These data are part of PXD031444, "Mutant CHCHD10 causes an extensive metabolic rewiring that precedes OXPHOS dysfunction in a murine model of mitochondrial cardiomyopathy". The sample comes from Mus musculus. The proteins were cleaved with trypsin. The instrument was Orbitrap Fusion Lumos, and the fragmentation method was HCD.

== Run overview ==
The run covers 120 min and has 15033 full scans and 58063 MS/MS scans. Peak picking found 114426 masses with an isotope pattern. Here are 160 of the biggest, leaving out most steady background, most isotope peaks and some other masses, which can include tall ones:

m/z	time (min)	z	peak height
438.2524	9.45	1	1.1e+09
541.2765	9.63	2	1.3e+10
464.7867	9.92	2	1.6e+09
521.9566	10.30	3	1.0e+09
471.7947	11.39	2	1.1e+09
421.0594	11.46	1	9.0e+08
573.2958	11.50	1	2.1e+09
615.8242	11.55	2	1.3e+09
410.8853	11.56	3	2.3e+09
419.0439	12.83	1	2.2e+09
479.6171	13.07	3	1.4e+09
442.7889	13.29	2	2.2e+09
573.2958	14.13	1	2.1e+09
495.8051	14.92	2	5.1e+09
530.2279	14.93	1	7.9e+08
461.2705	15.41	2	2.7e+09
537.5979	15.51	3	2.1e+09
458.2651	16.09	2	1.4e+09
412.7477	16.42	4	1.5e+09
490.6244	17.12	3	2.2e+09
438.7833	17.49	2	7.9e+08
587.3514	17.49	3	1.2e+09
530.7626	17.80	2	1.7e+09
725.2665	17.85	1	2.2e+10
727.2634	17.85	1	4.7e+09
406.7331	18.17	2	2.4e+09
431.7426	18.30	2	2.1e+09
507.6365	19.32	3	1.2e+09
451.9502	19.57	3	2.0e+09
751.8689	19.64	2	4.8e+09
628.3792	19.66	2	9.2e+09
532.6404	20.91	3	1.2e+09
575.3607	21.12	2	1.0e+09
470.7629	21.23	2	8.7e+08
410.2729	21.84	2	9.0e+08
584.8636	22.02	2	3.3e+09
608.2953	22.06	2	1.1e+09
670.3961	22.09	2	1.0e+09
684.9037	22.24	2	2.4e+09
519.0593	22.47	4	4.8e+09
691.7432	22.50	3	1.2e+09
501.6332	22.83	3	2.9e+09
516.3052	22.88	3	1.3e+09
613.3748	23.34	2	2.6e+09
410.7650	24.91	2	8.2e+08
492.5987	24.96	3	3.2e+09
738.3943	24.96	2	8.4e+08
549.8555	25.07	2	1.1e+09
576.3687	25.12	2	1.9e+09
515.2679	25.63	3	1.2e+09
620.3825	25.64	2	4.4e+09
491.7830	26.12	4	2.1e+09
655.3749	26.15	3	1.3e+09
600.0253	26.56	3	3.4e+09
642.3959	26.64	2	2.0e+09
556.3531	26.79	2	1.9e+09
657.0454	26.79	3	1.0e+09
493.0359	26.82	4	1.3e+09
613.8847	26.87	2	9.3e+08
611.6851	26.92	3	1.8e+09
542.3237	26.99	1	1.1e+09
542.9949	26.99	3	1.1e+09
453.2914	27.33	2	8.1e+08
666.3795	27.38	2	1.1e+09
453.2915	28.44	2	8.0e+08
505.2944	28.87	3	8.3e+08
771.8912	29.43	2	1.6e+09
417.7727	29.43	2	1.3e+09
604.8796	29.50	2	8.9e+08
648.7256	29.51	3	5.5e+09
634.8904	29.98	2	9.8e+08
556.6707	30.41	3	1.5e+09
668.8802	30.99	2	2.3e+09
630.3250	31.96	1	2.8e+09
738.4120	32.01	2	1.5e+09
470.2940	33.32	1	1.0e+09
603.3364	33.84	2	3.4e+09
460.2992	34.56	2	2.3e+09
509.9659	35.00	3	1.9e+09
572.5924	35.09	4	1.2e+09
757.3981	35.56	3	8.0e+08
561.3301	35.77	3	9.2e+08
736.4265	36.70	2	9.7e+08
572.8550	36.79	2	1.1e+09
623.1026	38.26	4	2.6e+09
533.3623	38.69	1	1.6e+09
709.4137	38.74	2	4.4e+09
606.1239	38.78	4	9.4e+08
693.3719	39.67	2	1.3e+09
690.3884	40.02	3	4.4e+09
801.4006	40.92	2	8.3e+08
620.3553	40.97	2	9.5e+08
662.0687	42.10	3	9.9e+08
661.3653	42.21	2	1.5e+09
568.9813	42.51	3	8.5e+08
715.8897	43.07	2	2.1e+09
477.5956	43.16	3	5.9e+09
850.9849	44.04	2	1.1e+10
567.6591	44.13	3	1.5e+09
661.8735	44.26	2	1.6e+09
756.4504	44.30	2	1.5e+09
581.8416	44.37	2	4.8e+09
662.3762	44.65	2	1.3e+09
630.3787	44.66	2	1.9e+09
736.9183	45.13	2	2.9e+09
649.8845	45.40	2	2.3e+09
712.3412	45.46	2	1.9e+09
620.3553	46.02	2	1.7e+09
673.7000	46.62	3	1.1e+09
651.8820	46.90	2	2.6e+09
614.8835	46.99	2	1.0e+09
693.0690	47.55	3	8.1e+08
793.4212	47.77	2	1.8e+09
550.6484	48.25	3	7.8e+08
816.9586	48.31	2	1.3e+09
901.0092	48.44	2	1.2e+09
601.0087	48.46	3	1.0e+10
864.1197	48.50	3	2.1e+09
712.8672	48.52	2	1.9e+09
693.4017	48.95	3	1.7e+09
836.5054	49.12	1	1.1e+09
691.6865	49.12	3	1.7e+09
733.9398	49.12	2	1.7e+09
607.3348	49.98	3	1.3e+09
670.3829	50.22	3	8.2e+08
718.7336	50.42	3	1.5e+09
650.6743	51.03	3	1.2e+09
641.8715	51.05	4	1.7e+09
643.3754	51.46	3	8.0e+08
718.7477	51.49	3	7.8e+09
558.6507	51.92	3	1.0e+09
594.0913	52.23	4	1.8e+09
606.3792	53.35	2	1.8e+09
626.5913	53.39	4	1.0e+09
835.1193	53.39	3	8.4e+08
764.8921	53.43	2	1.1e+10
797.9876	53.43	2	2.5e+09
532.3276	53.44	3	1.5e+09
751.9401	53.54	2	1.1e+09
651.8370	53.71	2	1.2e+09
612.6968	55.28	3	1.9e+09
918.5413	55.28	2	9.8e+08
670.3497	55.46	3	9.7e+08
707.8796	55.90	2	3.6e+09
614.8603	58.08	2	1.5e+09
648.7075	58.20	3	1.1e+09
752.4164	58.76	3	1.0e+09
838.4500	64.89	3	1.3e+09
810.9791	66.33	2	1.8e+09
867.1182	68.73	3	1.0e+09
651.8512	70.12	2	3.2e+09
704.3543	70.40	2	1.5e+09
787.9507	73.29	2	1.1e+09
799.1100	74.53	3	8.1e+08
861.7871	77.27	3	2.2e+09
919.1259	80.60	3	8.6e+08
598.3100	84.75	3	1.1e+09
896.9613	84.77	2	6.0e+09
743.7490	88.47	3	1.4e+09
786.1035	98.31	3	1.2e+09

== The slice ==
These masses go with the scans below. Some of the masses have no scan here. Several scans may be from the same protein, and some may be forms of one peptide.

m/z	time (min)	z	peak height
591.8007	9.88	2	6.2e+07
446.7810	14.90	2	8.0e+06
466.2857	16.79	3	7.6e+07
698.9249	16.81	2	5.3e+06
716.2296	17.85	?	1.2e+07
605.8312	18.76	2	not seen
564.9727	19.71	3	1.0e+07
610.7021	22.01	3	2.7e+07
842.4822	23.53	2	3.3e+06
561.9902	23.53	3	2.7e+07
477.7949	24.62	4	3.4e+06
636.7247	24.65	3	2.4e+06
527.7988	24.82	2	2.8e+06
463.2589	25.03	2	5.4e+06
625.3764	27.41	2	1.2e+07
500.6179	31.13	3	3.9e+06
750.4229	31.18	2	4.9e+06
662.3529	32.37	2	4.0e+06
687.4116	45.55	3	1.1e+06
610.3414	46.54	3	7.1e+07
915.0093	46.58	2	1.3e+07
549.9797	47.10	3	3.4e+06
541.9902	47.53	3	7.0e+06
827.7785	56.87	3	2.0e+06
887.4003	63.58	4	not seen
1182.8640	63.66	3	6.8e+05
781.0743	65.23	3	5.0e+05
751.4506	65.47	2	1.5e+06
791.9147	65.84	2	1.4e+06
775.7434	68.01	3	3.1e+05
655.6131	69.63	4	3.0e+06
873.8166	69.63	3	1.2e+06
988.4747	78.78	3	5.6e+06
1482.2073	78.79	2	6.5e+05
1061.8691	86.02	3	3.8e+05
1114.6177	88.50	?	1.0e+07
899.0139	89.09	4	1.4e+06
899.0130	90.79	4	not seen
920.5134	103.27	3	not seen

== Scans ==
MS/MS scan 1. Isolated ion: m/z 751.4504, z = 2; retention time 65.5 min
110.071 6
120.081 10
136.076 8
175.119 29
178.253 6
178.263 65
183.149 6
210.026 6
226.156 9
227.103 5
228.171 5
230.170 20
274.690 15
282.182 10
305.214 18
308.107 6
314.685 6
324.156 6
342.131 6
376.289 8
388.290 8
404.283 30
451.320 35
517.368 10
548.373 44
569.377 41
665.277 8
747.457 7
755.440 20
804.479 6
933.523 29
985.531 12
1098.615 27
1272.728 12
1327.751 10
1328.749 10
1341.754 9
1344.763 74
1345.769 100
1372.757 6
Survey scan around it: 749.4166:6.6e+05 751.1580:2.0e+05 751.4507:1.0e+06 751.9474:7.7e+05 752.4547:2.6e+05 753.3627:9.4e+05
Best candidate: (tmtpro)-VLTEGEPLALR (0.99)
Source protein: High affinity immunoglobulin gamma Fc receptor I (Fcgr1, P26151)
Matched peaks: 569.377: y5+, 404.283: b1+, 175.119: y1+, 933.523: b6+, 1098.615: y10+, 755.440: y7+, 305.214: tag ion, 985.531: y9+, 517.368: b2+, 282.182: internal-PLA, 376.289: a1+, 747.457: b4+, 804.479: b5+

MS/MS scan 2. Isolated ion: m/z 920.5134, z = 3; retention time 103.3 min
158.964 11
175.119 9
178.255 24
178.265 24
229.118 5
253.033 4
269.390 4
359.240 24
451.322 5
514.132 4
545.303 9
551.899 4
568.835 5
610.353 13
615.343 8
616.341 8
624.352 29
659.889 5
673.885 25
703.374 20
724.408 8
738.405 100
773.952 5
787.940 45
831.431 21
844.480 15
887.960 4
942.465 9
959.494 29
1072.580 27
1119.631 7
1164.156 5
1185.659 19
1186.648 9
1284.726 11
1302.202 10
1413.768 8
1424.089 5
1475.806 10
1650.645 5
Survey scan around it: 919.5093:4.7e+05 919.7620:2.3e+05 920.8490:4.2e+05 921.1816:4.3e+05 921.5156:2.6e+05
Best candidate: (tmtpro)-ERVETLSQVEVILQQSAADIAR (0.99)
Source protein: Laminin subunit beta-1 (Lamb1, P02469)
Matched peaks: 738.405: b10++, 787.940: b11++, 959.494: y9+, 624.352: b8++, 1072.580: y10+, 673.885: b9++, 359.240: y3+, 831.431: y8+, 703.374: y7+, 1185.659: y11+, 844.480: b12++, 1284.726: y12+, 1475.806: b10+, 545.303: y5+, 942.465: y9-NH3+, 175.119: y1+, 616.341: y6+, 615.343: b8-H2O++, 1413.768: y13+, 1119.631: b7+, 229.118: internal-VE

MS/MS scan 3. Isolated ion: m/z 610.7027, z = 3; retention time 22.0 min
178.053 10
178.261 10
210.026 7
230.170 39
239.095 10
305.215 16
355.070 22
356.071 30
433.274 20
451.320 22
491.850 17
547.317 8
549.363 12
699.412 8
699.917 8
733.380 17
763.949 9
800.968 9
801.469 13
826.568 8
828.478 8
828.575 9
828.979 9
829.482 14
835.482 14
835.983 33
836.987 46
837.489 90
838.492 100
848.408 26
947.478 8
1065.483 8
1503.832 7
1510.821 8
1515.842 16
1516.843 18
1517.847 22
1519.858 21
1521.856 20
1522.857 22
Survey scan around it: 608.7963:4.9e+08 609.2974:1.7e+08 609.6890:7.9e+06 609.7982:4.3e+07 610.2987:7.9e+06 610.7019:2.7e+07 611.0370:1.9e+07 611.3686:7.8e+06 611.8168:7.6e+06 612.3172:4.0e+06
Best candidate: (tmtpro)-QNADDVK(tmtpro)K(tmtpro) (0.99)
Source protein: Laminin subunit beta-1 (Lamb1, P02469)
Matched peaks: 848.408: b5+, 451.320: y1+, 433.274: b1+, 491.850: y3++, 733.380: b4+, 305.215: tag ion, 549.363: y4++, 699.917: y7++ isotope, 699.412: y7++, 947.478: b6+, 547.317: b2+

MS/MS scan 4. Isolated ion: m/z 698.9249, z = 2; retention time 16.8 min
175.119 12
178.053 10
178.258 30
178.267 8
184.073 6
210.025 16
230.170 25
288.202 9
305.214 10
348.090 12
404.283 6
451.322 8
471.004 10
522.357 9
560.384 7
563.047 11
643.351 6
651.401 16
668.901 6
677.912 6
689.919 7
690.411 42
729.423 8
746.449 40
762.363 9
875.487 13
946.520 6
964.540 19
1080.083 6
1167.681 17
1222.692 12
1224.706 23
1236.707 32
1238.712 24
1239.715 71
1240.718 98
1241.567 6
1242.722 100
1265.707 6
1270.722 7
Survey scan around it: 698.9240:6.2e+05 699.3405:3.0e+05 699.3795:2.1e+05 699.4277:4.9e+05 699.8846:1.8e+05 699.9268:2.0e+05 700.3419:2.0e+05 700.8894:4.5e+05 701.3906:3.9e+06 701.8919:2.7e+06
Best candidate: (tmtpro)-VRADEAK(tmtpro) (0.95)
Source protein: Laminin subunit beta-1 (Lamb1, P02469)
Matched peaks: 690.411: p-NH3++, 746.449: b4+, 651.401: y3+, 875.487: b5+, 305.214: tag ion, 522.357: y2+, 729.423: b4-NH3+, 451.322: y1+, 560.384: b2+, 689.919: p-H2O++, 946.520: b6+, 404.283: b1+

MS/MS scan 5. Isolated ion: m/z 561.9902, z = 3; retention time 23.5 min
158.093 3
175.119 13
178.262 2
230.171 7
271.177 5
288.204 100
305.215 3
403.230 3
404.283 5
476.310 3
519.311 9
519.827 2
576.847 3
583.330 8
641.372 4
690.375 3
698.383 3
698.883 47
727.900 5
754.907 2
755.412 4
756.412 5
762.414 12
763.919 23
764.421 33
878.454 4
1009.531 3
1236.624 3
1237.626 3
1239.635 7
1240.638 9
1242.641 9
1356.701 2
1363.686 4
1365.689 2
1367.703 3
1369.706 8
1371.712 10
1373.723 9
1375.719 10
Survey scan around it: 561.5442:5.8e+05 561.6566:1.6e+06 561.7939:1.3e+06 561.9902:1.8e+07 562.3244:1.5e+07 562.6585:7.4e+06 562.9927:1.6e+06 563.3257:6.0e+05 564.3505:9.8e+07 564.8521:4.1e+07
Best candidate: (tmtpro)-VDK(tmtpro)SNEDLR (0.99)
Source protein: Laminin subunit beta-1 (Lamb1, P02469)
Matched peaks: 288.204: y2+, 698.883: b7++, 175.119: y1+, 519.311: b2+, 583.330: y7++, 404.283: b1+, 271.177: y2-NH3+, 641.372: b6++, 690.375: b7-NH3++, 403.230: y3+, 576.847: b5++, 158.093: y1-NH3+, 476.310: b3++, 305.215: tag ion, 519.827: b4++

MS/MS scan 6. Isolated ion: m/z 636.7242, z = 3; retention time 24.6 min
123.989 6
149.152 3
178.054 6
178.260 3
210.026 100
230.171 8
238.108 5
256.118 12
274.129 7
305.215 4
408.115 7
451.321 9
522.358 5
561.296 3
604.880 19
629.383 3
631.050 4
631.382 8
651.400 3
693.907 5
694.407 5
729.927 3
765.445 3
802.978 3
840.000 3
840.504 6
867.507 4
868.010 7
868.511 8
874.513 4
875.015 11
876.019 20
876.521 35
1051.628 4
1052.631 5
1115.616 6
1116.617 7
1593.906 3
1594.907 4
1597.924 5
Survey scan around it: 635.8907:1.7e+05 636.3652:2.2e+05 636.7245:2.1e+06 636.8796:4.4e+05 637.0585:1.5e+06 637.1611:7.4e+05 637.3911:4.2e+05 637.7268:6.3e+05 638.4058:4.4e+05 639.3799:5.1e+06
Best candidate: RK(tmtpro)AELLQNEAK(tmtpro) (0.85)
Source protein: Laminin subunit beta-1 (Lamb1, P02469)
Matched peaks: 451.321: y1+, 868.511: y10-NH3++ isotope, 868.010: y10-NH3++, 522.358: y2+, 694.407: b9++ isotope, 693.907: b9++, 305.215: tag ion, 631.050: p-NH3+++, 765.445: y4+, 629.383: b8++, 651.400: y3+

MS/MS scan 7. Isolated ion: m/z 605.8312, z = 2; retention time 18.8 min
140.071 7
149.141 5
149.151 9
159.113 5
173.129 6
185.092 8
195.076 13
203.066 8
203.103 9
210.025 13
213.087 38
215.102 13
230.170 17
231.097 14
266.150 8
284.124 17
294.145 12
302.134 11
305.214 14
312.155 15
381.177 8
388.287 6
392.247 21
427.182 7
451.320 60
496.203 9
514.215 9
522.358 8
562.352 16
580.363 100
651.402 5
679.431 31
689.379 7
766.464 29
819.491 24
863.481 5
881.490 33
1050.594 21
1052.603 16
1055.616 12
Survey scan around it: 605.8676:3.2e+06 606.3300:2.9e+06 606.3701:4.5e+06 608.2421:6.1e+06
Best candidate: ETVDSVEK(tmtpro) (0.99)
Source protein: Laminin subunit beta-1 (Lamb1, P02469)
Matched peaks: 580.363: y2+, 451.320: y1+, 213.087: b2-H2O+, 881.490: y5+, 679.431: y3+, 766.464: y4+, 284.124: internal-VDS-H2O, 562.352: y2-H2O+, 312.155: b3-H2O+, 231.097: b2+, 305.214: tag ion, 215.102: internal-VD, 302.134: internal-VDS, 203.103: a2+, 514.215: b5-H2O+, 203.066: internal-DS, 427.182: b4-H2O+, 863.481: y5-H2O+

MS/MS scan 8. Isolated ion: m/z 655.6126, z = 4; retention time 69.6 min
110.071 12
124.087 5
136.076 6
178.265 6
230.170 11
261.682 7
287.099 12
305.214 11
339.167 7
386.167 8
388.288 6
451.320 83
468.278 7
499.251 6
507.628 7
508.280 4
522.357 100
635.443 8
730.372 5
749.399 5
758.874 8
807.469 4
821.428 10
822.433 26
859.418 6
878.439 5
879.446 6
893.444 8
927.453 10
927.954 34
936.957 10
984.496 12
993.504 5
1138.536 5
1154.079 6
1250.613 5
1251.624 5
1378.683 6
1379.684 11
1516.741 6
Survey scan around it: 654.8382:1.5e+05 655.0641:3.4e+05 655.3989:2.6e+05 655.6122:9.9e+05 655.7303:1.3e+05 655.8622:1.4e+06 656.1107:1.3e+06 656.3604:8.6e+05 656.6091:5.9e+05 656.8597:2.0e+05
Best candidate: DGNVLLHEMQIQHPTASLIAK(tmtpro) (0.70); or DGNVLLHEMQIQHPTASIIAK(tmtpro) (0.30)
Mass alone cannot separate the I and L versions.
Source protein: T-complex protein 1 subunit zeta (Cct6a, P80317) (or a close relative)
Matched peaks under the best match: 522.357: y2+, 451.320: y1+, 110.071: immonium H, 287.099: b3+, 305.214: tag ion, 927.453: b17-H2O++, 386.167: b4+, 635.443: y3+, 261.682: y2++, 499.251: b5+, 1378.683: b12+, 1251.624: b11+ isotope, 749.399: b7+, 878.439: b8+, 1250.613: b11+

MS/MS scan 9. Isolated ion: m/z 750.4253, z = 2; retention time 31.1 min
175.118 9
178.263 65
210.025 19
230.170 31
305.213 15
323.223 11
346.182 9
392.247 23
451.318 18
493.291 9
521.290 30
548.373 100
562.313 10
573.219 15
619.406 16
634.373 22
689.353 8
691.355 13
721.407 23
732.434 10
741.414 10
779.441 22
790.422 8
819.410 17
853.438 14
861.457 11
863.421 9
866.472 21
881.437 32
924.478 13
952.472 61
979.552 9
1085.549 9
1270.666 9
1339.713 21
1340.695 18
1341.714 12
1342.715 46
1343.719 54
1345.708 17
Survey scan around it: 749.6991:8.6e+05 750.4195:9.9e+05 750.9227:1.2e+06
Best candidate: (tmtpro)-SELSC(cam)APK(tmtpro) (0.99)
Source protein: Coronin-1C (Coro1c, Q9WUM4)
Matched peaks: 548.373: y2+, 952.472: b6+, 881.437: b5+, 521.290: b2+, 721.407: b4+, 392.247: b1+, 634.373: b3+, 779.441: y4+, 866.472: y5+, 451.318: y1+, 619.406: y3+, 305.213: tag ion, 853.438: a5+, 924.478: a6+, 741.414: p-H2O++, 979.552: y6+, 493.291: a2+, 863.421: b5-H2O+

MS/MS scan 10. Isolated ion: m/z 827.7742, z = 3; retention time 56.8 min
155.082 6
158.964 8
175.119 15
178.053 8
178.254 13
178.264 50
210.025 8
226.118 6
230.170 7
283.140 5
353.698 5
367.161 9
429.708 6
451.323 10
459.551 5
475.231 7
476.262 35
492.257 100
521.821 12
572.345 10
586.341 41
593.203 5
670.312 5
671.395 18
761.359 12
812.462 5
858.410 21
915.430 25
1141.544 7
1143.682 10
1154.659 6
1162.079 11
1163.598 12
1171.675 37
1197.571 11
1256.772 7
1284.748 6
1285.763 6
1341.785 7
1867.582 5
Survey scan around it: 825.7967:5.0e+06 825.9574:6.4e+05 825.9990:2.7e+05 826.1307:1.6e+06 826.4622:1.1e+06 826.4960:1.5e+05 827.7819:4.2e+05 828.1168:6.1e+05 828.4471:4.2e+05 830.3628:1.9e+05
Best candidate: (tmtpro)-RGLP(ox)GALGEIGPQGPPGDP(ox)GFR (0.35)
Source protein: Collagen alpha-2(IV) chain (Col4a2, P08122), if the peptide is right
Matched peaks: 492.257: y4+, 586.341: b9++, 1171.675: b9+, 915.430: y9+, 858.410: y8+, 671.395: b11++, 175.119: y1+, 521.821: b8++, 761.359: y7+, 1197.571: y12+, 1143.682: a9+, 367.161: internal-PPGD, 475.231: y4-NH3+, 1341.785: b11+, 1256.772: a10+, 1154.659: b9-NH3+, 429.708: y8++, 226.118: internal-PQ, 1284.748: b10+, 155.082: internal-GP, 283.140: internal-GPQ, 812.462: b14++

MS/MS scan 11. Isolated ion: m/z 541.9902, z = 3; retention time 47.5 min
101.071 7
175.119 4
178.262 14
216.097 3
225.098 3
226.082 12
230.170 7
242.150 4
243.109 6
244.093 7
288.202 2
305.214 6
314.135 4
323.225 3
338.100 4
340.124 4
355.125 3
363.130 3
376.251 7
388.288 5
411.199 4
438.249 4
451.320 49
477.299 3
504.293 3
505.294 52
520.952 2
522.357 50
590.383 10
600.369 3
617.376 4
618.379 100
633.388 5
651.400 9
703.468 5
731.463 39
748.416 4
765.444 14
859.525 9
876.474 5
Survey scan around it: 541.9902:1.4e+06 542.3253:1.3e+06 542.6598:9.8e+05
Compared with scan 6, this peptide measures about 284.20 Da lighter. The peaks in common include scan 6's y1+, y2+, y3+ and y4+.
Best candidate: (tmtpro)-AELLQNEAK(tmtpro) (0.99)
Source protein: Laminin subunit beta-1 (Lamb1, P02469)
Matched peaks: 618.379: b3+, 505.294: b2+, 522.357: y2+, 451.320: y1+, 731.463: b4+, 765.444: y4+, 226.082: internal-NE-H2O, 590.383: a3+, 651.400: y3+, 859.525: b5+, 101.071: immonium Q, 376.251: b1+, 244.093: internal-NE, 305.214: tag ion, 243.109: internal-QN, 703.468: a4+, 633.388: y3-H2O+, 876.474: y5-NH3+, 748.416: y4-NH3+, 438.249: y5-H2O++, 242.150: internal-LQ, 216.097: internal-NE-CO, 600.369: b3-H2O+, 477.299: a2+

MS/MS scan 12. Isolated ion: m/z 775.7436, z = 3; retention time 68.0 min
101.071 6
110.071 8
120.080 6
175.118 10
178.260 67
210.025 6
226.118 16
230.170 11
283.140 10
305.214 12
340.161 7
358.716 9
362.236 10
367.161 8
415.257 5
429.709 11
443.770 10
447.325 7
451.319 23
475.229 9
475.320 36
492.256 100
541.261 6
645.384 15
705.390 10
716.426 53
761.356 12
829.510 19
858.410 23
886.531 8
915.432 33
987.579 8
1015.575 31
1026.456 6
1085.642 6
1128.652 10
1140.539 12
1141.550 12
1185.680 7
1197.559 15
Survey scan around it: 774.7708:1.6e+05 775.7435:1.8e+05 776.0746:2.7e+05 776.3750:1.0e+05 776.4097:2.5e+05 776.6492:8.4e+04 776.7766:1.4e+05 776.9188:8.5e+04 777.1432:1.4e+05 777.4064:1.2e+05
Best candidate: (tmtpro)-GLP(ox)GALGEIGPQGPPGDP(ox)GFR (0.75)
Source protein: Collagen alpha-2(IV) chain (Col4a2, P08122), if the peptide is right
Matched peaks: 492.256: y4+, 716.426: b5+, 475.320: b2+, 915.432: y9+, 1015.575: b8+, 858.410: y8+, 829.510: b6+, 226.118: internal-PQ, 645.384: b4+, 1197.559: y12+, 1141.550: y11+ isotope, 1140.539: y11+, 305.214: tag ion, 761.356: y7+, 429.709: y8++, 175.118: y1+, 283.140: internal-GPQ, 1128.652: b9+, 362.236: b1+, 475.229: y4-NH3+, 367.161: internal-PPGD, 886.531: b7+, 987.579: a8+, 1185.680: b10+, 447.325: a2+, 340.161: internal-GPQG, 1026.456: y10-NH3+, 120.080: immonium F, 101.071: immonium Q, 541.261: internal-P(ox)GALGE

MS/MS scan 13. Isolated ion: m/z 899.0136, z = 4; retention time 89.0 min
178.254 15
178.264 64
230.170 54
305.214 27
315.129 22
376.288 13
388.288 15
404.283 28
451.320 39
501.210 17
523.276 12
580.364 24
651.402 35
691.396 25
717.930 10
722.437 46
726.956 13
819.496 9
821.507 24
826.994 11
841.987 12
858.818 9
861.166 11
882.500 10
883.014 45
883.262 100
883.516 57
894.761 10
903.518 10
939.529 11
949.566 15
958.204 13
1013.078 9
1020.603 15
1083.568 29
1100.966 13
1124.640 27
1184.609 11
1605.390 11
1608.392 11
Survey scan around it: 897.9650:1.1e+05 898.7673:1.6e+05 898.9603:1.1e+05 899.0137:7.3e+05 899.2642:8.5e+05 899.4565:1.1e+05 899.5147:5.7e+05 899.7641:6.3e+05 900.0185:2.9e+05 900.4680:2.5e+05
Best candidate: (tmtpro)-VTADM(ox)VK(tmtpro)EALEEAEK(tmtpro)AQVAAEK(tmtpro) (0.99)
Source protein: Laminin subunit beta-1 (Lamb1, P02469)
Matched peaks: 883.262: p-CH4SO++++ isotope, 883.516: p-CH4SO++++ 2nd isotope, 722.437: y4+, 883.014: p-CH4SO++++, 451.320: y1+, 651.402: y3+, 404.283: b1+, 305.214: tag ion, 691.396: b4+, 821.507: y5+, 580.364: y2+, 1020.603: y7+, 949.566: y6+, 376.288: a1+, 726.956: y8++, 841.987: b10++, 826.994: y10++, 894.761: p-NH3++++

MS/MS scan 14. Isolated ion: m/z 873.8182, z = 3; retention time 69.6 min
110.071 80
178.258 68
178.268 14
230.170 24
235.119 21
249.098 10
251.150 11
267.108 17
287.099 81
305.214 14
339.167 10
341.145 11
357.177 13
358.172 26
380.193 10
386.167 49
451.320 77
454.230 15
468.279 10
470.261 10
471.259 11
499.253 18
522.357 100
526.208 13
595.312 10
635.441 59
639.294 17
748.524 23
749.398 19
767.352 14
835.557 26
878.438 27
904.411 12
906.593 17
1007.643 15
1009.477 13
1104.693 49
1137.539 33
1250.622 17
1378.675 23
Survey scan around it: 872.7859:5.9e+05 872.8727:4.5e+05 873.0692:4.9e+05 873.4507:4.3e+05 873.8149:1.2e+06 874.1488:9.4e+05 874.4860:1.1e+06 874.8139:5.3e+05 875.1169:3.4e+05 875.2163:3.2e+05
Best candidate: DGNVLLHEMQIQHPTASLIAK(tmtpro) (0.70); or DGNVLLHEMQIQHPTASIIAK(tmtpro) (0.30)
Mass alone cannot separate the I and L versions.
Source protein: T-complex protein 1 subunit zeta (Cct6a, P80317) (or a close relative)
Matched peaks under the best match: 522.357: y2+, 287.099: b3+, 110.071: immonium H, 451.320: y1+, 635.441: y3+, 1104.693: y8+, 386.167: b4+, 1137.539: b10+, 878.438: b8+, 835.557: y5+, 358.172: a4+, 748.524: y4+, 1378.675: b12+, 235.119: internal-HP, 749.398: b7+, 499.253: b5+, 1250.622: b11+, 267.108: internal-HE, 906.593: y6+, 1007.643: y7+, 305.214: tag ion, 1009.477: b9+, 526.208: internal-HEMQ, 357.177: internal-PTAS, 471.259: a5+, 251.150: internal-LH, 470.261: internal-PTASL, 380.193: internal-LHE, 595.312: b6-NH3+, 249.098: internal-HE-H2O

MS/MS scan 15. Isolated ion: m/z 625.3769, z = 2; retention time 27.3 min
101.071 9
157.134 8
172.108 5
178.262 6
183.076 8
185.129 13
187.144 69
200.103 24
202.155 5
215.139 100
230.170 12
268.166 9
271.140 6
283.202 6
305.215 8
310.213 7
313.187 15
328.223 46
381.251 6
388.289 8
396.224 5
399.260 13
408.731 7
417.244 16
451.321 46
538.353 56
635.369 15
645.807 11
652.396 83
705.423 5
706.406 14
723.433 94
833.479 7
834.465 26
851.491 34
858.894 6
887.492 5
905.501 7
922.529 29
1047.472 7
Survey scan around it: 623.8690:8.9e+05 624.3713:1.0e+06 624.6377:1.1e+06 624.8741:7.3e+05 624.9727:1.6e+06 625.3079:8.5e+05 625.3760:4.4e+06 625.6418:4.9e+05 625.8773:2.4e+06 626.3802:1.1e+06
Best candidate: TLLAQANSK(tmtpro) (0.99)
Source protein: Laminin subunit beta-1 (Lamb1, P02469)
Matched peaks: 215.139: b2+, 723.433: y4+, 652.396: y3+, 187.144: a2+, 538.353: y2+, 451.321: y1+, 328.223: b3+, 851.491: y5+, 922.529: y6+, 834.465: y5-NH3+, 200.103: internal-AQ, 417.244: y5-H2O++, 313.187: internal-LAQ, 635.369: y3-NH3+, 706.406: y4-NH3+, 399.260: b4+, 185.129: internal-LA, 101.071: immonium Q, 305.215: tag ion, 157.134: internal-LA-CO, 833.479: y5-H2O+, 905.501: y6-NH3+, 310.213: b3-H2O+, 381.251: b4-H2O+, 271.140: internal-AQA, 172.108: internal-AQ-CO, 705.423: y4-H2O+

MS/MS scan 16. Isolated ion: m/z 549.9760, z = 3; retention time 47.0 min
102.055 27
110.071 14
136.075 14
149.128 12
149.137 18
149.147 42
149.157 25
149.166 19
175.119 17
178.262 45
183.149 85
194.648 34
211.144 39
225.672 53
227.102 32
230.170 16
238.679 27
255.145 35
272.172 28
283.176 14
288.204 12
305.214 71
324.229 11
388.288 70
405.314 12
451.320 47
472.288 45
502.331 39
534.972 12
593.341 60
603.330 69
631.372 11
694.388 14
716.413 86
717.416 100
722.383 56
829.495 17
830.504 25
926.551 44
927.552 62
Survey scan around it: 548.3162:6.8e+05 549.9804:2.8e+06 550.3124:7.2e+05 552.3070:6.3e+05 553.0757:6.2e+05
Best candidate: K(tmtpro)C(cam)EPIIMTVPR (0.90)
Source protein: Coronin-1C (Coro1c, Q9WUM4) (or a close relative)
Matched peaks: 716.413: y6+, 305.214: tag ion, 603.330: y5+, 593.341: b2+, 722.383: b3+, 472.288: y4+, 926.551: y8+, 255.145: y2-NH3+, 272.172: y2+, 102.055: immonium E, 175.119: y1+, 829.495: y7+, 694.388: a3+, 405.314: a1+, 324.229: internal-PII

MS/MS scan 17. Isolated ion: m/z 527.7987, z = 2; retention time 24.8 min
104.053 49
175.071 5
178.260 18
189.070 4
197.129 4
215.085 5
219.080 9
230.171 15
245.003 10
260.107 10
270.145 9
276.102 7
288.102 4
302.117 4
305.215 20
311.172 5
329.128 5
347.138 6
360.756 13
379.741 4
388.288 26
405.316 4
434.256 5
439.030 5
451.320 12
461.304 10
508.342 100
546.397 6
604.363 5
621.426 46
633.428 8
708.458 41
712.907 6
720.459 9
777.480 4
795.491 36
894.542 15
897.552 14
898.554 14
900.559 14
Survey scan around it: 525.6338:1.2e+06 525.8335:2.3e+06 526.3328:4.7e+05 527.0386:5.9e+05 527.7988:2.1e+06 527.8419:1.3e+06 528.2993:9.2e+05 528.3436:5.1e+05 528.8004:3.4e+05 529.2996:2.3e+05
Best candidate: AGMSSLK(tmtpro)G (0.95)
Source protein: T-complex protein 1 subunit zeta (Cct6a, P80317)
Matched peaks: 508.342: y2+, 104.053: immonium M, 621.426: y3+, 708.458: y4+, 795.491: y5+, 305.215: tag ion, 260.107: b3+, 720.459: internal-SSLK(tmtpro), 219.080: internal-MS, 633.428: internal-SLK(tmtpro), 276.102: internal-GMS, 546.397: internal-LK(tmtpro), 347.138: b4+, 175.071: internal-SS, 329.128: b4-H2O+, 189.070: internal-GM, 777.480: y5-H2O+

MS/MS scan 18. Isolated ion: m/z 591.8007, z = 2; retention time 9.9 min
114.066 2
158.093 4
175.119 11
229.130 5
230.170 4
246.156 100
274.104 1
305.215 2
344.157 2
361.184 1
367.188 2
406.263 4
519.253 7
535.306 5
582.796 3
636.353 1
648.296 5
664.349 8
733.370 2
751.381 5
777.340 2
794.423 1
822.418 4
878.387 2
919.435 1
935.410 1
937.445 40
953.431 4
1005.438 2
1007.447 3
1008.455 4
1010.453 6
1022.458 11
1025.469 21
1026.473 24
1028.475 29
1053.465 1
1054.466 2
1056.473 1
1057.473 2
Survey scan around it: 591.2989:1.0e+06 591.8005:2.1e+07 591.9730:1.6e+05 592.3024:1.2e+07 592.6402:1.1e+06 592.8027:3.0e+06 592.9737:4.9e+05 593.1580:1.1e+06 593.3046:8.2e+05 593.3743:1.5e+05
Best candidate: (tmtpro)-TEESADAR (0.99)
Source protein: Laminin subunit beta-1 (Lamb1, P02469)
Matched peaks: 246.156: y2+, 937.445: b6+, 175.119: y1+, 664.349: b3+, 519.253: y5+, 648.296: y6+, 229.130: y2-NH3+, 535.306: b2+, 751.381: b4+, 158.093: y1-NH3+, 406.263: b1+, 822.418: b5+, 582.796: p-H2O++, 733.370: b4-H2O+, 777.340: y7+, 344.157: y3-NH3+, 305.215: tag ion, 919.435: b6-H2O+, 361.184: y3+, 636.353: a3+, 794.423: a5+, 274.104: internal-SAD

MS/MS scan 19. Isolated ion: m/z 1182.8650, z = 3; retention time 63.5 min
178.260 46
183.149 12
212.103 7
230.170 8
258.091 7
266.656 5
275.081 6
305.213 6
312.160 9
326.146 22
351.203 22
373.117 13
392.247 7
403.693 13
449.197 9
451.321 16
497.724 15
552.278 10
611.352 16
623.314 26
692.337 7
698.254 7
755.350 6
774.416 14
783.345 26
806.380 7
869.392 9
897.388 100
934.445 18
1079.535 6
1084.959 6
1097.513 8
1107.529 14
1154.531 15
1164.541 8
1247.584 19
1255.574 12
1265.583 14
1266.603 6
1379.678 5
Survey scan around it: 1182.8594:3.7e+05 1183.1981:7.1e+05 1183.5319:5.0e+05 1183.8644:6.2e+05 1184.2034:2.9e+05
Best candidate: (tmtpro)-SC(cam)AC(cam)NPLGTIPGGNPC(cam)DSETGYC(cam)YC(cam)K(tmtpro) (0.99)
Source protein: Laminin subunit beta-1 (Lamb1, P02469)
Matched peaks: 897.388: b5+, 623.314: b3+, 783.345: b4+, 326.146: internal-PGGN, 1247.584: b9-H2O+, 934.445: y4+, 451.321: y1+, 611.352: y2+, 1154.531: y6+, 774.416: y3+, 1107.529: b7+, 373.117: internal-PC(cam)D, 1255.574: y7+, 552.278: b2+, 869.392: a5+, 1097.513: y5+, 1164.541: b8+, 258.091: internal-PC(cam), 212.103: internal-NP, 392.247: b1+, 755.350: a4+, 275.081: internal-C(cam)N, 1079.535: a7+, 305.213: tag ion, 1084.959: y16++

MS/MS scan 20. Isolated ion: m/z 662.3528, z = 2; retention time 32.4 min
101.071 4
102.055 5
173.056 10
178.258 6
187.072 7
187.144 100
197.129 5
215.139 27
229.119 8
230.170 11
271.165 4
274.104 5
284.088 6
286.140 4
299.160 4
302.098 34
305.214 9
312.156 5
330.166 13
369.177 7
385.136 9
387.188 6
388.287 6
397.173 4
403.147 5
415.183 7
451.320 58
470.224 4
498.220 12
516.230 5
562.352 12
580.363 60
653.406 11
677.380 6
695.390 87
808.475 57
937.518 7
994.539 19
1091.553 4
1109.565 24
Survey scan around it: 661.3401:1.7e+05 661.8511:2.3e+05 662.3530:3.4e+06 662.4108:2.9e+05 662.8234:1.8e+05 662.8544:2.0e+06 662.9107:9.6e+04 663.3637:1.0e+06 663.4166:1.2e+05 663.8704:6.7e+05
Best candidate: TLDGELDEK(tmtpro) (0.99)
Source protein: Laminin subunit beta-1 (Lamb1, P02469)
Matched peaks: 187.144: a2+, 695.390: y3+, 580.363: y2+, 451.320: y1+, 808.475: y4+, 302.098: internal-DGE, 215.139: b2+, 1109.565: y7+, 994.539: y6+, 330.166: b3+, 562.352: y2-H2O+, 498.220: b5-H2O+, 173.056: internal-DG, 305.214: tag ion, 229.119: internal-LD, 369.177: b4-H2O+, 415.183: internal-LDGE, 937.518: y5+, 187.072: internal-GE, 677.380: y3-H2O+, 387.188: b4+, 284.088: internal-DGE-H2O, 516.230: b5+, 197.129: b2-H2O+, 312.156: b3-H2O+, 102.055: immonium E, 286.140: internal-LDG, 1091.553: y7-H2O+

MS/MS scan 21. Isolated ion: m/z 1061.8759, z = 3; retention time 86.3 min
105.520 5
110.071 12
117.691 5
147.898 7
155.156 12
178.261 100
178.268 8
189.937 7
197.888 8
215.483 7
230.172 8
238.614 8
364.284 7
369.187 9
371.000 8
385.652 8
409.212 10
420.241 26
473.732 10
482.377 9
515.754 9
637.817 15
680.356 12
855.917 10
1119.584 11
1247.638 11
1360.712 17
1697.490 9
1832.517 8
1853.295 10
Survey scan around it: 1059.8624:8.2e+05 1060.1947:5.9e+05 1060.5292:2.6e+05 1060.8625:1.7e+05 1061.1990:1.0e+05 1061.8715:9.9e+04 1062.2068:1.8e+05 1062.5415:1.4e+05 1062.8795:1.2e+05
Best candidate: (tmtpro)-DPYHETLNPDSHLIENVVTTFAPNR (0.90)
Source protein: Laminin subunit beta-1 (Lamb1, P02469)
Matched peaks: 420.241: b1+, 1360.712: y12+, 637.817: b8++, 680.356: b3+, 110.071: immonium H, 1119.584: y20++, 1247.638: y11+, 409.212: b4++, 473.732: b5++, 855.917: b12++, 369.187: y3-NH3+

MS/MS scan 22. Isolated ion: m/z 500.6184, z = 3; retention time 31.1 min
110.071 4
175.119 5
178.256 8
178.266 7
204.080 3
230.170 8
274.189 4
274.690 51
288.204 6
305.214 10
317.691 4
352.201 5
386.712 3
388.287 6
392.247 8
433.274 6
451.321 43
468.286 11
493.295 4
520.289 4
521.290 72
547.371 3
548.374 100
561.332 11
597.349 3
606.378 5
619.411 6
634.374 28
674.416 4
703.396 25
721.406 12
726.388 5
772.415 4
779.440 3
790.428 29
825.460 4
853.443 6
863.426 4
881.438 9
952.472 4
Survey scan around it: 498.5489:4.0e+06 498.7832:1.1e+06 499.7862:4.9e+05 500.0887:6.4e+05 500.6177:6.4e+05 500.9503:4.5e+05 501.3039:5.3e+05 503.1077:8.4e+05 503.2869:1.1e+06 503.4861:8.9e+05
Same neutral mass as scan 9, in a different charge state and at about the same time. Shared peaks include that scan's b3+, b4+, b5+, b6+, y1+, y2+, y3+ and y4+.
Best candidate: (tmtpro)-SELSC(cam)APK(tmtpro) (0.99)
Source protein: Coronin-1C (Coro1c, Q9WUM4)
Matched peaks: 548.374: y2+, 521.290: b2+, 274.690: y2++, 451.321: y1+, 634.374: b3+, 703.396: b4-H2O+, 721.406: b4+, 305.214: tag ion, 881.438: b5+, 392.247: b1+, 619.411: y3+, 853.443: a5+, 606.378: a3+, 493.295: a2+, 863.426: b5-H2O+, 952.472: b6+, 779.440: y4+
Further peaks fit a co-eluting peptide: (tmtpro)-QQLVETHLAR (3+), giving 175.119: y1+, 561.332: b2+, 597.349: y5+, 674.416: b3+, 726.388: y6+, 825.460: y7+

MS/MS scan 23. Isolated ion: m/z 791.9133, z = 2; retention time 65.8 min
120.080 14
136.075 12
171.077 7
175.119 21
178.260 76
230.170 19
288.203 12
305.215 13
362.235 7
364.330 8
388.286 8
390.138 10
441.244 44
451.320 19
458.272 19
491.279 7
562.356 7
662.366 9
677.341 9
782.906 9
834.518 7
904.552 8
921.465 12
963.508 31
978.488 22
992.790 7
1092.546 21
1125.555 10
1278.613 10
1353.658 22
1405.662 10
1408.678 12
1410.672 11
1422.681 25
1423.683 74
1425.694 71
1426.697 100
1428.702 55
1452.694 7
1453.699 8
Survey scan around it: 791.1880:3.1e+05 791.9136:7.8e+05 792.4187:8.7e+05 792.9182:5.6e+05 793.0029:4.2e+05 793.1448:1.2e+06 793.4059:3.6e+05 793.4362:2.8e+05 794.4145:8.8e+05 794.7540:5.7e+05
Best candidate: (tmtpro)-GEEGIMGFP(ox)GIR (0.99)
Source protein: Collagen alpha-2(IV) chain (Col4a2, P08122)
Matched peaks: 441.244: y4-NH3+, 963.508: y9+, 978.488: b7+, 175.119: y1+, 1092.546: y10+, 458.272: y4+, 120.080: immonium F, 305.215: tag ion, 921.465: b6+, 288.203: y2+, 1125.555: b8+, 782.906: p-H2O++, 677.341: b4+, 662.366: y6+, 362.235: b1+, 491.279: b2+

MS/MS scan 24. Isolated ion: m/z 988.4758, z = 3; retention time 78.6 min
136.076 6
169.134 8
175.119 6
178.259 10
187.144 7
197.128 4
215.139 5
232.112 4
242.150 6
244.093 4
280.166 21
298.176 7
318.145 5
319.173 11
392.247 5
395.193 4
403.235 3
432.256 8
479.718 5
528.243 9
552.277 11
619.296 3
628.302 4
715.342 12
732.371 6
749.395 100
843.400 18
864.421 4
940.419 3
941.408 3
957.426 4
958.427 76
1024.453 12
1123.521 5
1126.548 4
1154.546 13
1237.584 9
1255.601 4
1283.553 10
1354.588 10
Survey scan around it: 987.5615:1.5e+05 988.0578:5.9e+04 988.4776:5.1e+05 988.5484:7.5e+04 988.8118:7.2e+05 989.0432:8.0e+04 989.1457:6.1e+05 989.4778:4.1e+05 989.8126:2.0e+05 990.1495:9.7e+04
Best candidate: (tmtpro)-SC(cam)YQDPVTLQLAC(cam)VC(cam)DPGYIGSR (0.99)
Source protein: Laminin subunit beta-1 (Lamb1, P02469)
Matched peaks: 749.395: y7+, 958.427: b5+, 280.166: internal-PVT-H2O, 843.400: b4+, 1154.546: b7+, 715.342: b3+, 1024.453: y9+, 319.173: y3+, 552.277: b2+, 1354.588: y12+, 1283.553: y11+, 1237.584: b8-H2O+, 432.256: y4+, 169.134: internal-PV-CO, 187.144: internal-TL-CO, 298.176: internal-PVT, 136.076: immonium Y, 242.150: internal-LQ, 732.371: y7-NH3+, 175.119: y1+, 1123.521: y10+, 392.247: b1+, 318.145: internal-PGY, 215.139: internal-TL, 1255.601: b8+, 197.128: internal-PV, 864.421: y8+, 244.093: internal-QD, 1126.548: a7+, 940.419: b5-H2O+, 941.408: b5-NH3+

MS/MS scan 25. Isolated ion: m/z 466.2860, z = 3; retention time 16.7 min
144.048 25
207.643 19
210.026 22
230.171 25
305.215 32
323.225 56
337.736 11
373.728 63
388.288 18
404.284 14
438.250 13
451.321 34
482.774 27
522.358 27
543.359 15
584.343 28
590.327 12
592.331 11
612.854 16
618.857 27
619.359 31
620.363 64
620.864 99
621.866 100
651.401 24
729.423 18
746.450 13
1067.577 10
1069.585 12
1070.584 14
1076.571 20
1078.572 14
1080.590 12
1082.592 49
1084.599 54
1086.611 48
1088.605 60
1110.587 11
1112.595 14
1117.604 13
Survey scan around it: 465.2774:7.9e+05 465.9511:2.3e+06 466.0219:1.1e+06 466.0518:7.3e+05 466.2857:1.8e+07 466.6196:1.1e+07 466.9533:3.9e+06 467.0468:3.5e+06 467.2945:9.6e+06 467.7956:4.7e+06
Same neutral mass as scan 4, at another charge and at about the same time. The peaks in common include scan 4's b1+, b4+, y1+, y2+ and y3+.
Best candidate: (tmtpro)-VRADEAK(tmtpro) (0.95)
Source protein: Laminin subunit beta-1 (Lamb1, P02469)
Matched peaks: 373.728: b4++, 451.321: y1+, 305.215: tag ion, 522.358: y2+, 651.401: y3+, 729.423: b4-NH3+, 543.359: b2-NH3+, 404.284: b1+, 438.250: b5++, 746.450: b4+

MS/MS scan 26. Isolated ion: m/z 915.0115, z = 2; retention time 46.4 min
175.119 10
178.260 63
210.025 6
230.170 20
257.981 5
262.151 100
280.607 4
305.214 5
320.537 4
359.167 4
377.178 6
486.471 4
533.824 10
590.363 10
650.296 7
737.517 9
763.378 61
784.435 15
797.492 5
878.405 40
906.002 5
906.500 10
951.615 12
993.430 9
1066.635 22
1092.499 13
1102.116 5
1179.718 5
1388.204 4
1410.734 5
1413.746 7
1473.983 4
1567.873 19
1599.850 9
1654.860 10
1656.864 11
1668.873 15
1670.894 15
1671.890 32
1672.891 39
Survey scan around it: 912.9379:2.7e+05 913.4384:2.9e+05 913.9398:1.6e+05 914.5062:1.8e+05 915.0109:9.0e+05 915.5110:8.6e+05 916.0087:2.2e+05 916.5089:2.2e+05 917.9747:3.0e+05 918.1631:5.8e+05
Best candidate: (tmtpro)-K(tmtpro)VDDIIC(cam)DSR (0.99)
Source protein: Laminin subunit beta-1 (Lamb1, P02469)
Matched peaks: 262.151: y2+, 763.378: y6+, 878.405: y7+, 1066.635: b4+, 1567.873: b8+, 784.435: b8++, 1092.499: y9+, 951.615: b3+, 590.363: b5++, 906.500: p-NH3++, 175.119: y1+, 993.430: y8+, 737.517: b1+, 650.296: y5+, 377.178: y3+, 1179.718: b5+, 906.002: p-H2O++, 305.214: tag ion, 359.167: y3-H2O+

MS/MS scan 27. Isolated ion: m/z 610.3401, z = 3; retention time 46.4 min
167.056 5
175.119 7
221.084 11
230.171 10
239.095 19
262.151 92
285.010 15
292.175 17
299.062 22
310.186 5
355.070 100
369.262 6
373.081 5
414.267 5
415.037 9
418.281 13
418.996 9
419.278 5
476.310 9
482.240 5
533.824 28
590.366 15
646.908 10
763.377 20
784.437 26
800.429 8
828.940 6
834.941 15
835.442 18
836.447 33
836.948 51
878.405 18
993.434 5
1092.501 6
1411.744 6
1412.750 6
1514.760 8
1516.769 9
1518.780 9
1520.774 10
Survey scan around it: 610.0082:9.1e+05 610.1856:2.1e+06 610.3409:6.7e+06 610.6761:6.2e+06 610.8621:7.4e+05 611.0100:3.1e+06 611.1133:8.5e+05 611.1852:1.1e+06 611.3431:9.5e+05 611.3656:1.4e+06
Same neutral mass as scan 26, in a different charge state and at about the same time. Recurring here: scan 26's b5++, b8++, y1+, y2+, y6+, y7+, y8+ and y9+.
Best candidate: (tmtpro)-K(tmtpro)VDDIIC(cam)DSR (0.99)
Source protein: Laminin subunit beta-1 (Lamb1, P02469)
Matched peaks: 262.151: y2+, 533.824: b4++, 784.437: b8++, 763.377: y6+, 878.405: y7+, 590.366: b5++, 646.908: b6++, 476.310: b3++, 175.119: y1+, 1092.501: y9+, 369.262: b1++, 993.434: y8+

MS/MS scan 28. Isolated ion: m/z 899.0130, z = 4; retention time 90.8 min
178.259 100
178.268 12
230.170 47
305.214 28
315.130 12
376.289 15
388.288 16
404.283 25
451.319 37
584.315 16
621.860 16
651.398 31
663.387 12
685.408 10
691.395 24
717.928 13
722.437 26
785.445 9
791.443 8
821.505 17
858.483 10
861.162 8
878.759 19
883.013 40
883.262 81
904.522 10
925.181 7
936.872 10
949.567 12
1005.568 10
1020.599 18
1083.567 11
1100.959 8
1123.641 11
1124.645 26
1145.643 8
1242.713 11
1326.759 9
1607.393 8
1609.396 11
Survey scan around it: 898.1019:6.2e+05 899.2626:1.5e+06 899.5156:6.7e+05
Same precursor as scan 13, but 2 min later. Recurring here: scan 13's b1+, b4+, y1+, y3+, y4+, y5+, y6+ and y7+.
Best candidate: (tmtpro)-VTADM(ox)VK(tmtpro)EALEEAEK(tmtpro)AQVAAEK(tmtpro) (0.90)
Source protein: Laminin subunit beta-1 (Lamb1, P02469)
Matched peaks: 883.262: p-CH4SO++++ isotope, 883.013: p-CH4SO++++, 451.319: y1+, 651.398: y3+, 305.214: tag ion, 722.437: y4+, 404.283: b1+, 691.395: b4+, 1020.599: y7+, 821.505: y5+, 376.289: a1+, 949.567: y6+, 858.483: b15+++, 685.408: b7++, 785.445: b9++

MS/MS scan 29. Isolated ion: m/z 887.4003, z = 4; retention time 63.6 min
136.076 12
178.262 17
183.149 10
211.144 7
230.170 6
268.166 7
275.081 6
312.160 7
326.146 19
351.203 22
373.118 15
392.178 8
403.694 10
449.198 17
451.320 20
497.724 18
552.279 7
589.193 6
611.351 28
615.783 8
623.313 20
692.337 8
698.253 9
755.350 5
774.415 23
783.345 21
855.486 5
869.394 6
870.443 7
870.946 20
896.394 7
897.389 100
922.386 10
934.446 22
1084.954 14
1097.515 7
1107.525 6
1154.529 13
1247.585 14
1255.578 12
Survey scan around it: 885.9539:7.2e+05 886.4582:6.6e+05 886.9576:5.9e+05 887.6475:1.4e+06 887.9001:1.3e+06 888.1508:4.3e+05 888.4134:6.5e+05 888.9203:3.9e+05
The same neutral mass as scan 19, in a different charge state and at about the same time. The peaks in common include scan 19's y1+, y2+, y3+, y4+, y5+, y6+, y7+ and y16++.
Best candidate: (tmtpro)-SC(cam)AC(cam)NPLGTIPGGNPC(cam)DSETGYC(cam)YC(cam)K(tmtpro) (0.99)
Source protein: Laminin subunit beta-1 (Lamb1, P02469)
Matched peaks: 897.389: b5+, 611.351: y2+, 774.415: y3+, 934.446: y4+, 783.345: b4+, 451.320: y1+, 623.313: b3+, 326.146: internal-PGGN, 373.118: internal-PC(cam)D, 1247.585: b9-H2O+, 1084.954: y16++, 1154.529: y6+, 1255.578: y7+, 136.076: immonium Y, 183.149: internal-PL-CO, 922.386: y12++, 1097.515: y5+, 552.279: b2+, 268.166: internal-PLG, 211.144: internal-PL, 275.081: internal-C(cam)N, 1107.525: b7+, 589.193: internal-PC(cam)DSE, 869.394: a5+, 755.350: a4+

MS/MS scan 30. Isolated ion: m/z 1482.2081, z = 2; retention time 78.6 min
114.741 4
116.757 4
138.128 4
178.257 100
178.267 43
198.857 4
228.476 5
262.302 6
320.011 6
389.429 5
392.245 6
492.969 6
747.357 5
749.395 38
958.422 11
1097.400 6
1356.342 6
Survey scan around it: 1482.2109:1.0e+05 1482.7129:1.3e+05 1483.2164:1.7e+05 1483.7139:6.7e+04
Same neutral mass as scan 24, in a different charge state and at about the same time. Recurring here: that scan's b1+, b5+ and y7+.
Best candidate: (tmtpro)-SC(cam)YQDPVTLQLAC(cam)VC(cam)DPGYIGSR (0.60)
Source protein: Laminin subunit beta-1 (Lamb1, P02469), if the peptide is right
Matched peaks: 749.395: y7+, 958.422: b5+, 392.245: b1+

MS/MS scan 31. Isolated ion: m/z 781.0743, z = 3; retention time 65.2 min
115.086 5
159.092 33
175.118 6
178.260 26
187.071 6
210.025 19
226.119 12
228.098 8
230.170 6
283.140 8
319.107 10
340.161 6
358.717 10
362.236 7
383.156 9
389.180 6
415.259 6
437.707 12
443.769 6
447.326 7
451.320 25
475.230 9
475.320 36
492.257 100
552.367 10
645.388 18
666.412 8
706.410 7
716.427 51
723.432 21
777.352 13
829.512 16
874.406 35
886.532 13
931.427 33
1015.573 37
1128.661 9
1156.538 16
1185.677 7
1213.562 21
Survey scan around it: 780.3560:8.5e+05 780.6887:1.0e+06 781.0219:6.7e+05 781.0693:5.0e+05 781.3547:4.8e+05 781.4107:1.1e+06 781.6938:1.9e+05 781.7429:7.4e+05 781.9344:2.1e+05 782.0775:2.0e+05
Best candidate: (tmtpro)-GLP(ox)GALGEIGPQGPP(ox)GDP(ox)GFR (0.75)
Source protein: Collagen alpha-2(IV) chain (Col4a2, P08122), if the peptide is right
Matched peaks: 492.257: y4+, 716.427: b5+, 1015.573: b8+, 475.320: b2+, 874.406: y8+, 931.427: y9+, 1213.562: y12+, 645.388: b4+, 1156.538: y11+, 829.512: b6+, 777.352: y7+, 886.532: b7+, 437.707: y8++, 226.119: internal-PQ, 1128.661: b9+, 475.230: y4-NH3+, 383.156: internal-PP(ox)GD, 283.140: internal-GPQ, 447.326: a2+, 362.236: b1+, 1185.677: b10+, 175.118: y1+, 187.071: internal-GE, 389.180: y7++, 340.161: internal-GPQG

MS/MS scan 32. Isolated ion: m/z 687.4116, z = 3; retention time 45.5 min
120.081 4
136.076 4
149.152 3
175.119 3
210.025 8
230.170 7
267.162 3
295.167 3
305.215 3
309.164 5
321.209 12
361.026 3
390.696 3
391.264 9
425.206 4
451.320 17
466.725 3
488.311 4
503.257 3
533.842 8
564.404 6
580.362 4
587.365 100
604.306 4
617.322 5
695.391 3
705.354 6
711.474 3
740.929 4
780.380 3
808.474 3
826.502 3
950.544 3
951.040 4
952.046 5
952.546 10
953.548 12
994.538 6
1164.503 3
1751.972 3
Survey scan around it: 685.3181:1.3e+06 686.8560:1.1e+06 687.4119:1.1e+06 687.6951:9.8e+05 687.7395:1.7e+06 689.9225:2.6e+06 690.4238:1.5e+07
Compared with scan 20, the neutral mass is about 736.52 Da heavier. Shared peaks include scan 20's y1+, y2+, y3+, y4+ and y6+.
Best candidate: (tmtpro)-K(tmtpro)TLDGELDEK(tmtpro) (0.90)
Source protein: Laminin subunit beta-1 (Lamb1, P02469)
Matched peaks: 451.320: y1+, 533.842: b4++, 994.538: y6+, 580.362: y2+, 740.929: b8++, 305.215: tag ion, 808.474: y4+, 695.391: y3+

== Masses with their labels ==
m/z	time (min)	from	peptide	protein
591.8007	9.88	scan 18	(tmtpro)-TEESADAR	Lamb1
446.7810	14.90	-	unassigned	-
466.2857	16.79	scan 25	(tmtpro)-VRADEAK(tmtpro)	Lamb1
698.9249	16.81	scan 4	(tmtpro)-VRADEAK(tmtpro)	Lamb1
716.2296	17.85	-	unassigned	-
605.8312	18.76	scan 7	ETVDSVEK(tmtpro)	Lamb1
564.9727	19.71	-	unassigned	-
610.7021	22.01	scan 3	(tmtpro)-QNADDVK(tmtpro)K(tmtpro)	Lamb1
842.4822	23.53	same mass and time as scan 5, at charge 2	(tmtpro)-VDK(tmtpro)SNEDLR	Lamb1
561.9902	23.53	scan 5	(tmtpro)-VDK(tmtpro)SNEDLR	Lamb1
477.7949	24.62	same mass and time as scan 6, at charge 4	RK(tmtpro)AELLQNEAK(tmtpro)	Lamb1
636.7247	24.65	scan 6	RK(tmtpro)AELLQNEAK(tmtpro)	Lamb1
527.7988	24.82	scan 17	AGMSSLK(tmtpro)G	Cct6a
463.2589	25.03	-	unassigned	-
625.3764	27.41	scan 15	TLLAQANSK(tmtpro)	Lamb1
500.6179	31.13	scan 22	(tmtpro)-SELSC(cam)APK(tmtpro)	Coro1c
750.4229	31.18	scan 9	(tmtpro)-SELSC(cam)APK(tmtpro)	Coro1c
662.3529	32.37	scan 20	TLDGELDEK(tmtpro)	Lamb1
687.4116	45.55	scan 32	(tmtpro)-K(tmtpro)TLDGELDEK(tmtpro)	Lamb1
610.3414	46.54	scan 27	(tmtpro)-K(tmtpro)VDDIIC(cam)DSR	Lamb1
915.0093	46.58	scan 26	(tmtpro)-K(tmtpro)VDDIIC(cam)DSR	Lamb1
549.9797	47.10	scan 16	K(tmtpro)C(cam)EPIIMTVPR	Coro1c (or a close relative)
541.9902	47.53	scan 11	(tmtpro)-AELLQNEAK(tmtpro)	Lamb1
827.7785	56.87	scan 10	(tmtpro)-RGLP(ox)GALGEIGPQGPPGDP(ox)GFR (only a guess)	Col4a2, if the peptide is right
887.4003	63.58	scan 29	(tmtpro)-SC(cam)AC(cam)NPLGTIPGGNPC(cam)DSETGYC(cam)YC(cam)K(tmtpro)	Lamb1
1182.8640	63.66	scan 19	(tmtpro)-SC(cam)AC(cam)NPLGTIPGGNPC(cam)DSETGYC(cam)YC(cam)K(tmtpro)	Lamb1
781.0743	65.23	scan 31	(tmtpro)-GLP(ox)GALGEIGPQGPP(ox)GDP(ox)GFR (uncertain)	Col4a2, if the peptide is right
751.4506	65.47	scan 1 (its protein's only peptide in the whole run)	(tmtpro)-VLTEGEPLALR	Fcgr1 (rests on one peptide)
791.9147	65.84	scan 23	(tmtpro)-GEEGIMGFP(ox)GIR	Col4a2
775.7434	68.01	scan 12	(tmtpro)-GLP(ox)GALGEIGPQGPPGDP(ox)GFR (uncertain)	Col4a2, if the peptide is right
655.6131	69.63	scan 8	DGNVLLHEMQIQHPTASLIAK(tmtpro) (I or L uncertain)	Cct6a (or a close relative)
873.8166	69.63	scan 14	DGNVLLHEMQIQHPTASLIAK(tmtpro) (I or L uncertain)	Cct6a (or a close relative)
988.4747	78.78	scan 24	(tmtpro)-SC(cam)YQDPVTLQLAC(cam)VC(cam)DPGYIGSR	Lamb1
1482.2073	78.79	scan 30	(tmtpro)-SC(cam)YQDPVTLQLAC(cam)VC(cam)DPGYIGSR (uncertain)	Lamb1, if the peptide is right
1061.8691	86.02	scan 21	(tmtpro)-DPYHETLNPDSHLIENVVTTFAPNR	Lamb1
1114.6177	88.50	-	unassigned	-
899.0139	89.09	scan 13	(tmtpro)-VTADM(ox)VK(tmtpro)EALEEAEK(tmtpro)AQVAAEK(tmtpro)	Lamb1
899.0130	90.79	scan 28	(tmtpro)-VTADM(ox)VK(tmtpro)EALEEAEK(tmtpro)AQVAAEK(tmtpro)	Lamb1
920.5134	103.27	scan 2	(tmtpro)-ERVETLSQVEVILQQSAADIAR	Lamb1

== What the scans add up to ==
- Scans 2, 3, 4, 5, 6, 7, 11, 13, 15, 18, 19, 20, 21, 24, 25, 26, 27, 28, 29 and 32: 16 peptides of Laminin subunit beta-1 (Lamb1, P02469). These scans cover residues 83-107, 184-193, 457-482, 932-954, 1218-1225, 1470-1476, 1493-1501, 1549-1570, 1590-1611, 1681-1697 and 1709-1736 of its 1786 residues. Scan 30 may belong here too.
- Scans 8, 14 and 17: 2 peptides of T-complex protein 1 subunit zeta (Cct6a, P80317). These scans cover residues 59-79 and 524-531 of its 531 residues. 1 of the peptides could also come from a close relative.
- Scans 9, 16 and 22: 2 peptides of Coronin-1C (Coro1c, Q9WUM4). These scans cover residues 342-352 and 420-427 of its 474 residues. 1 of the peptides could also come from a close relative.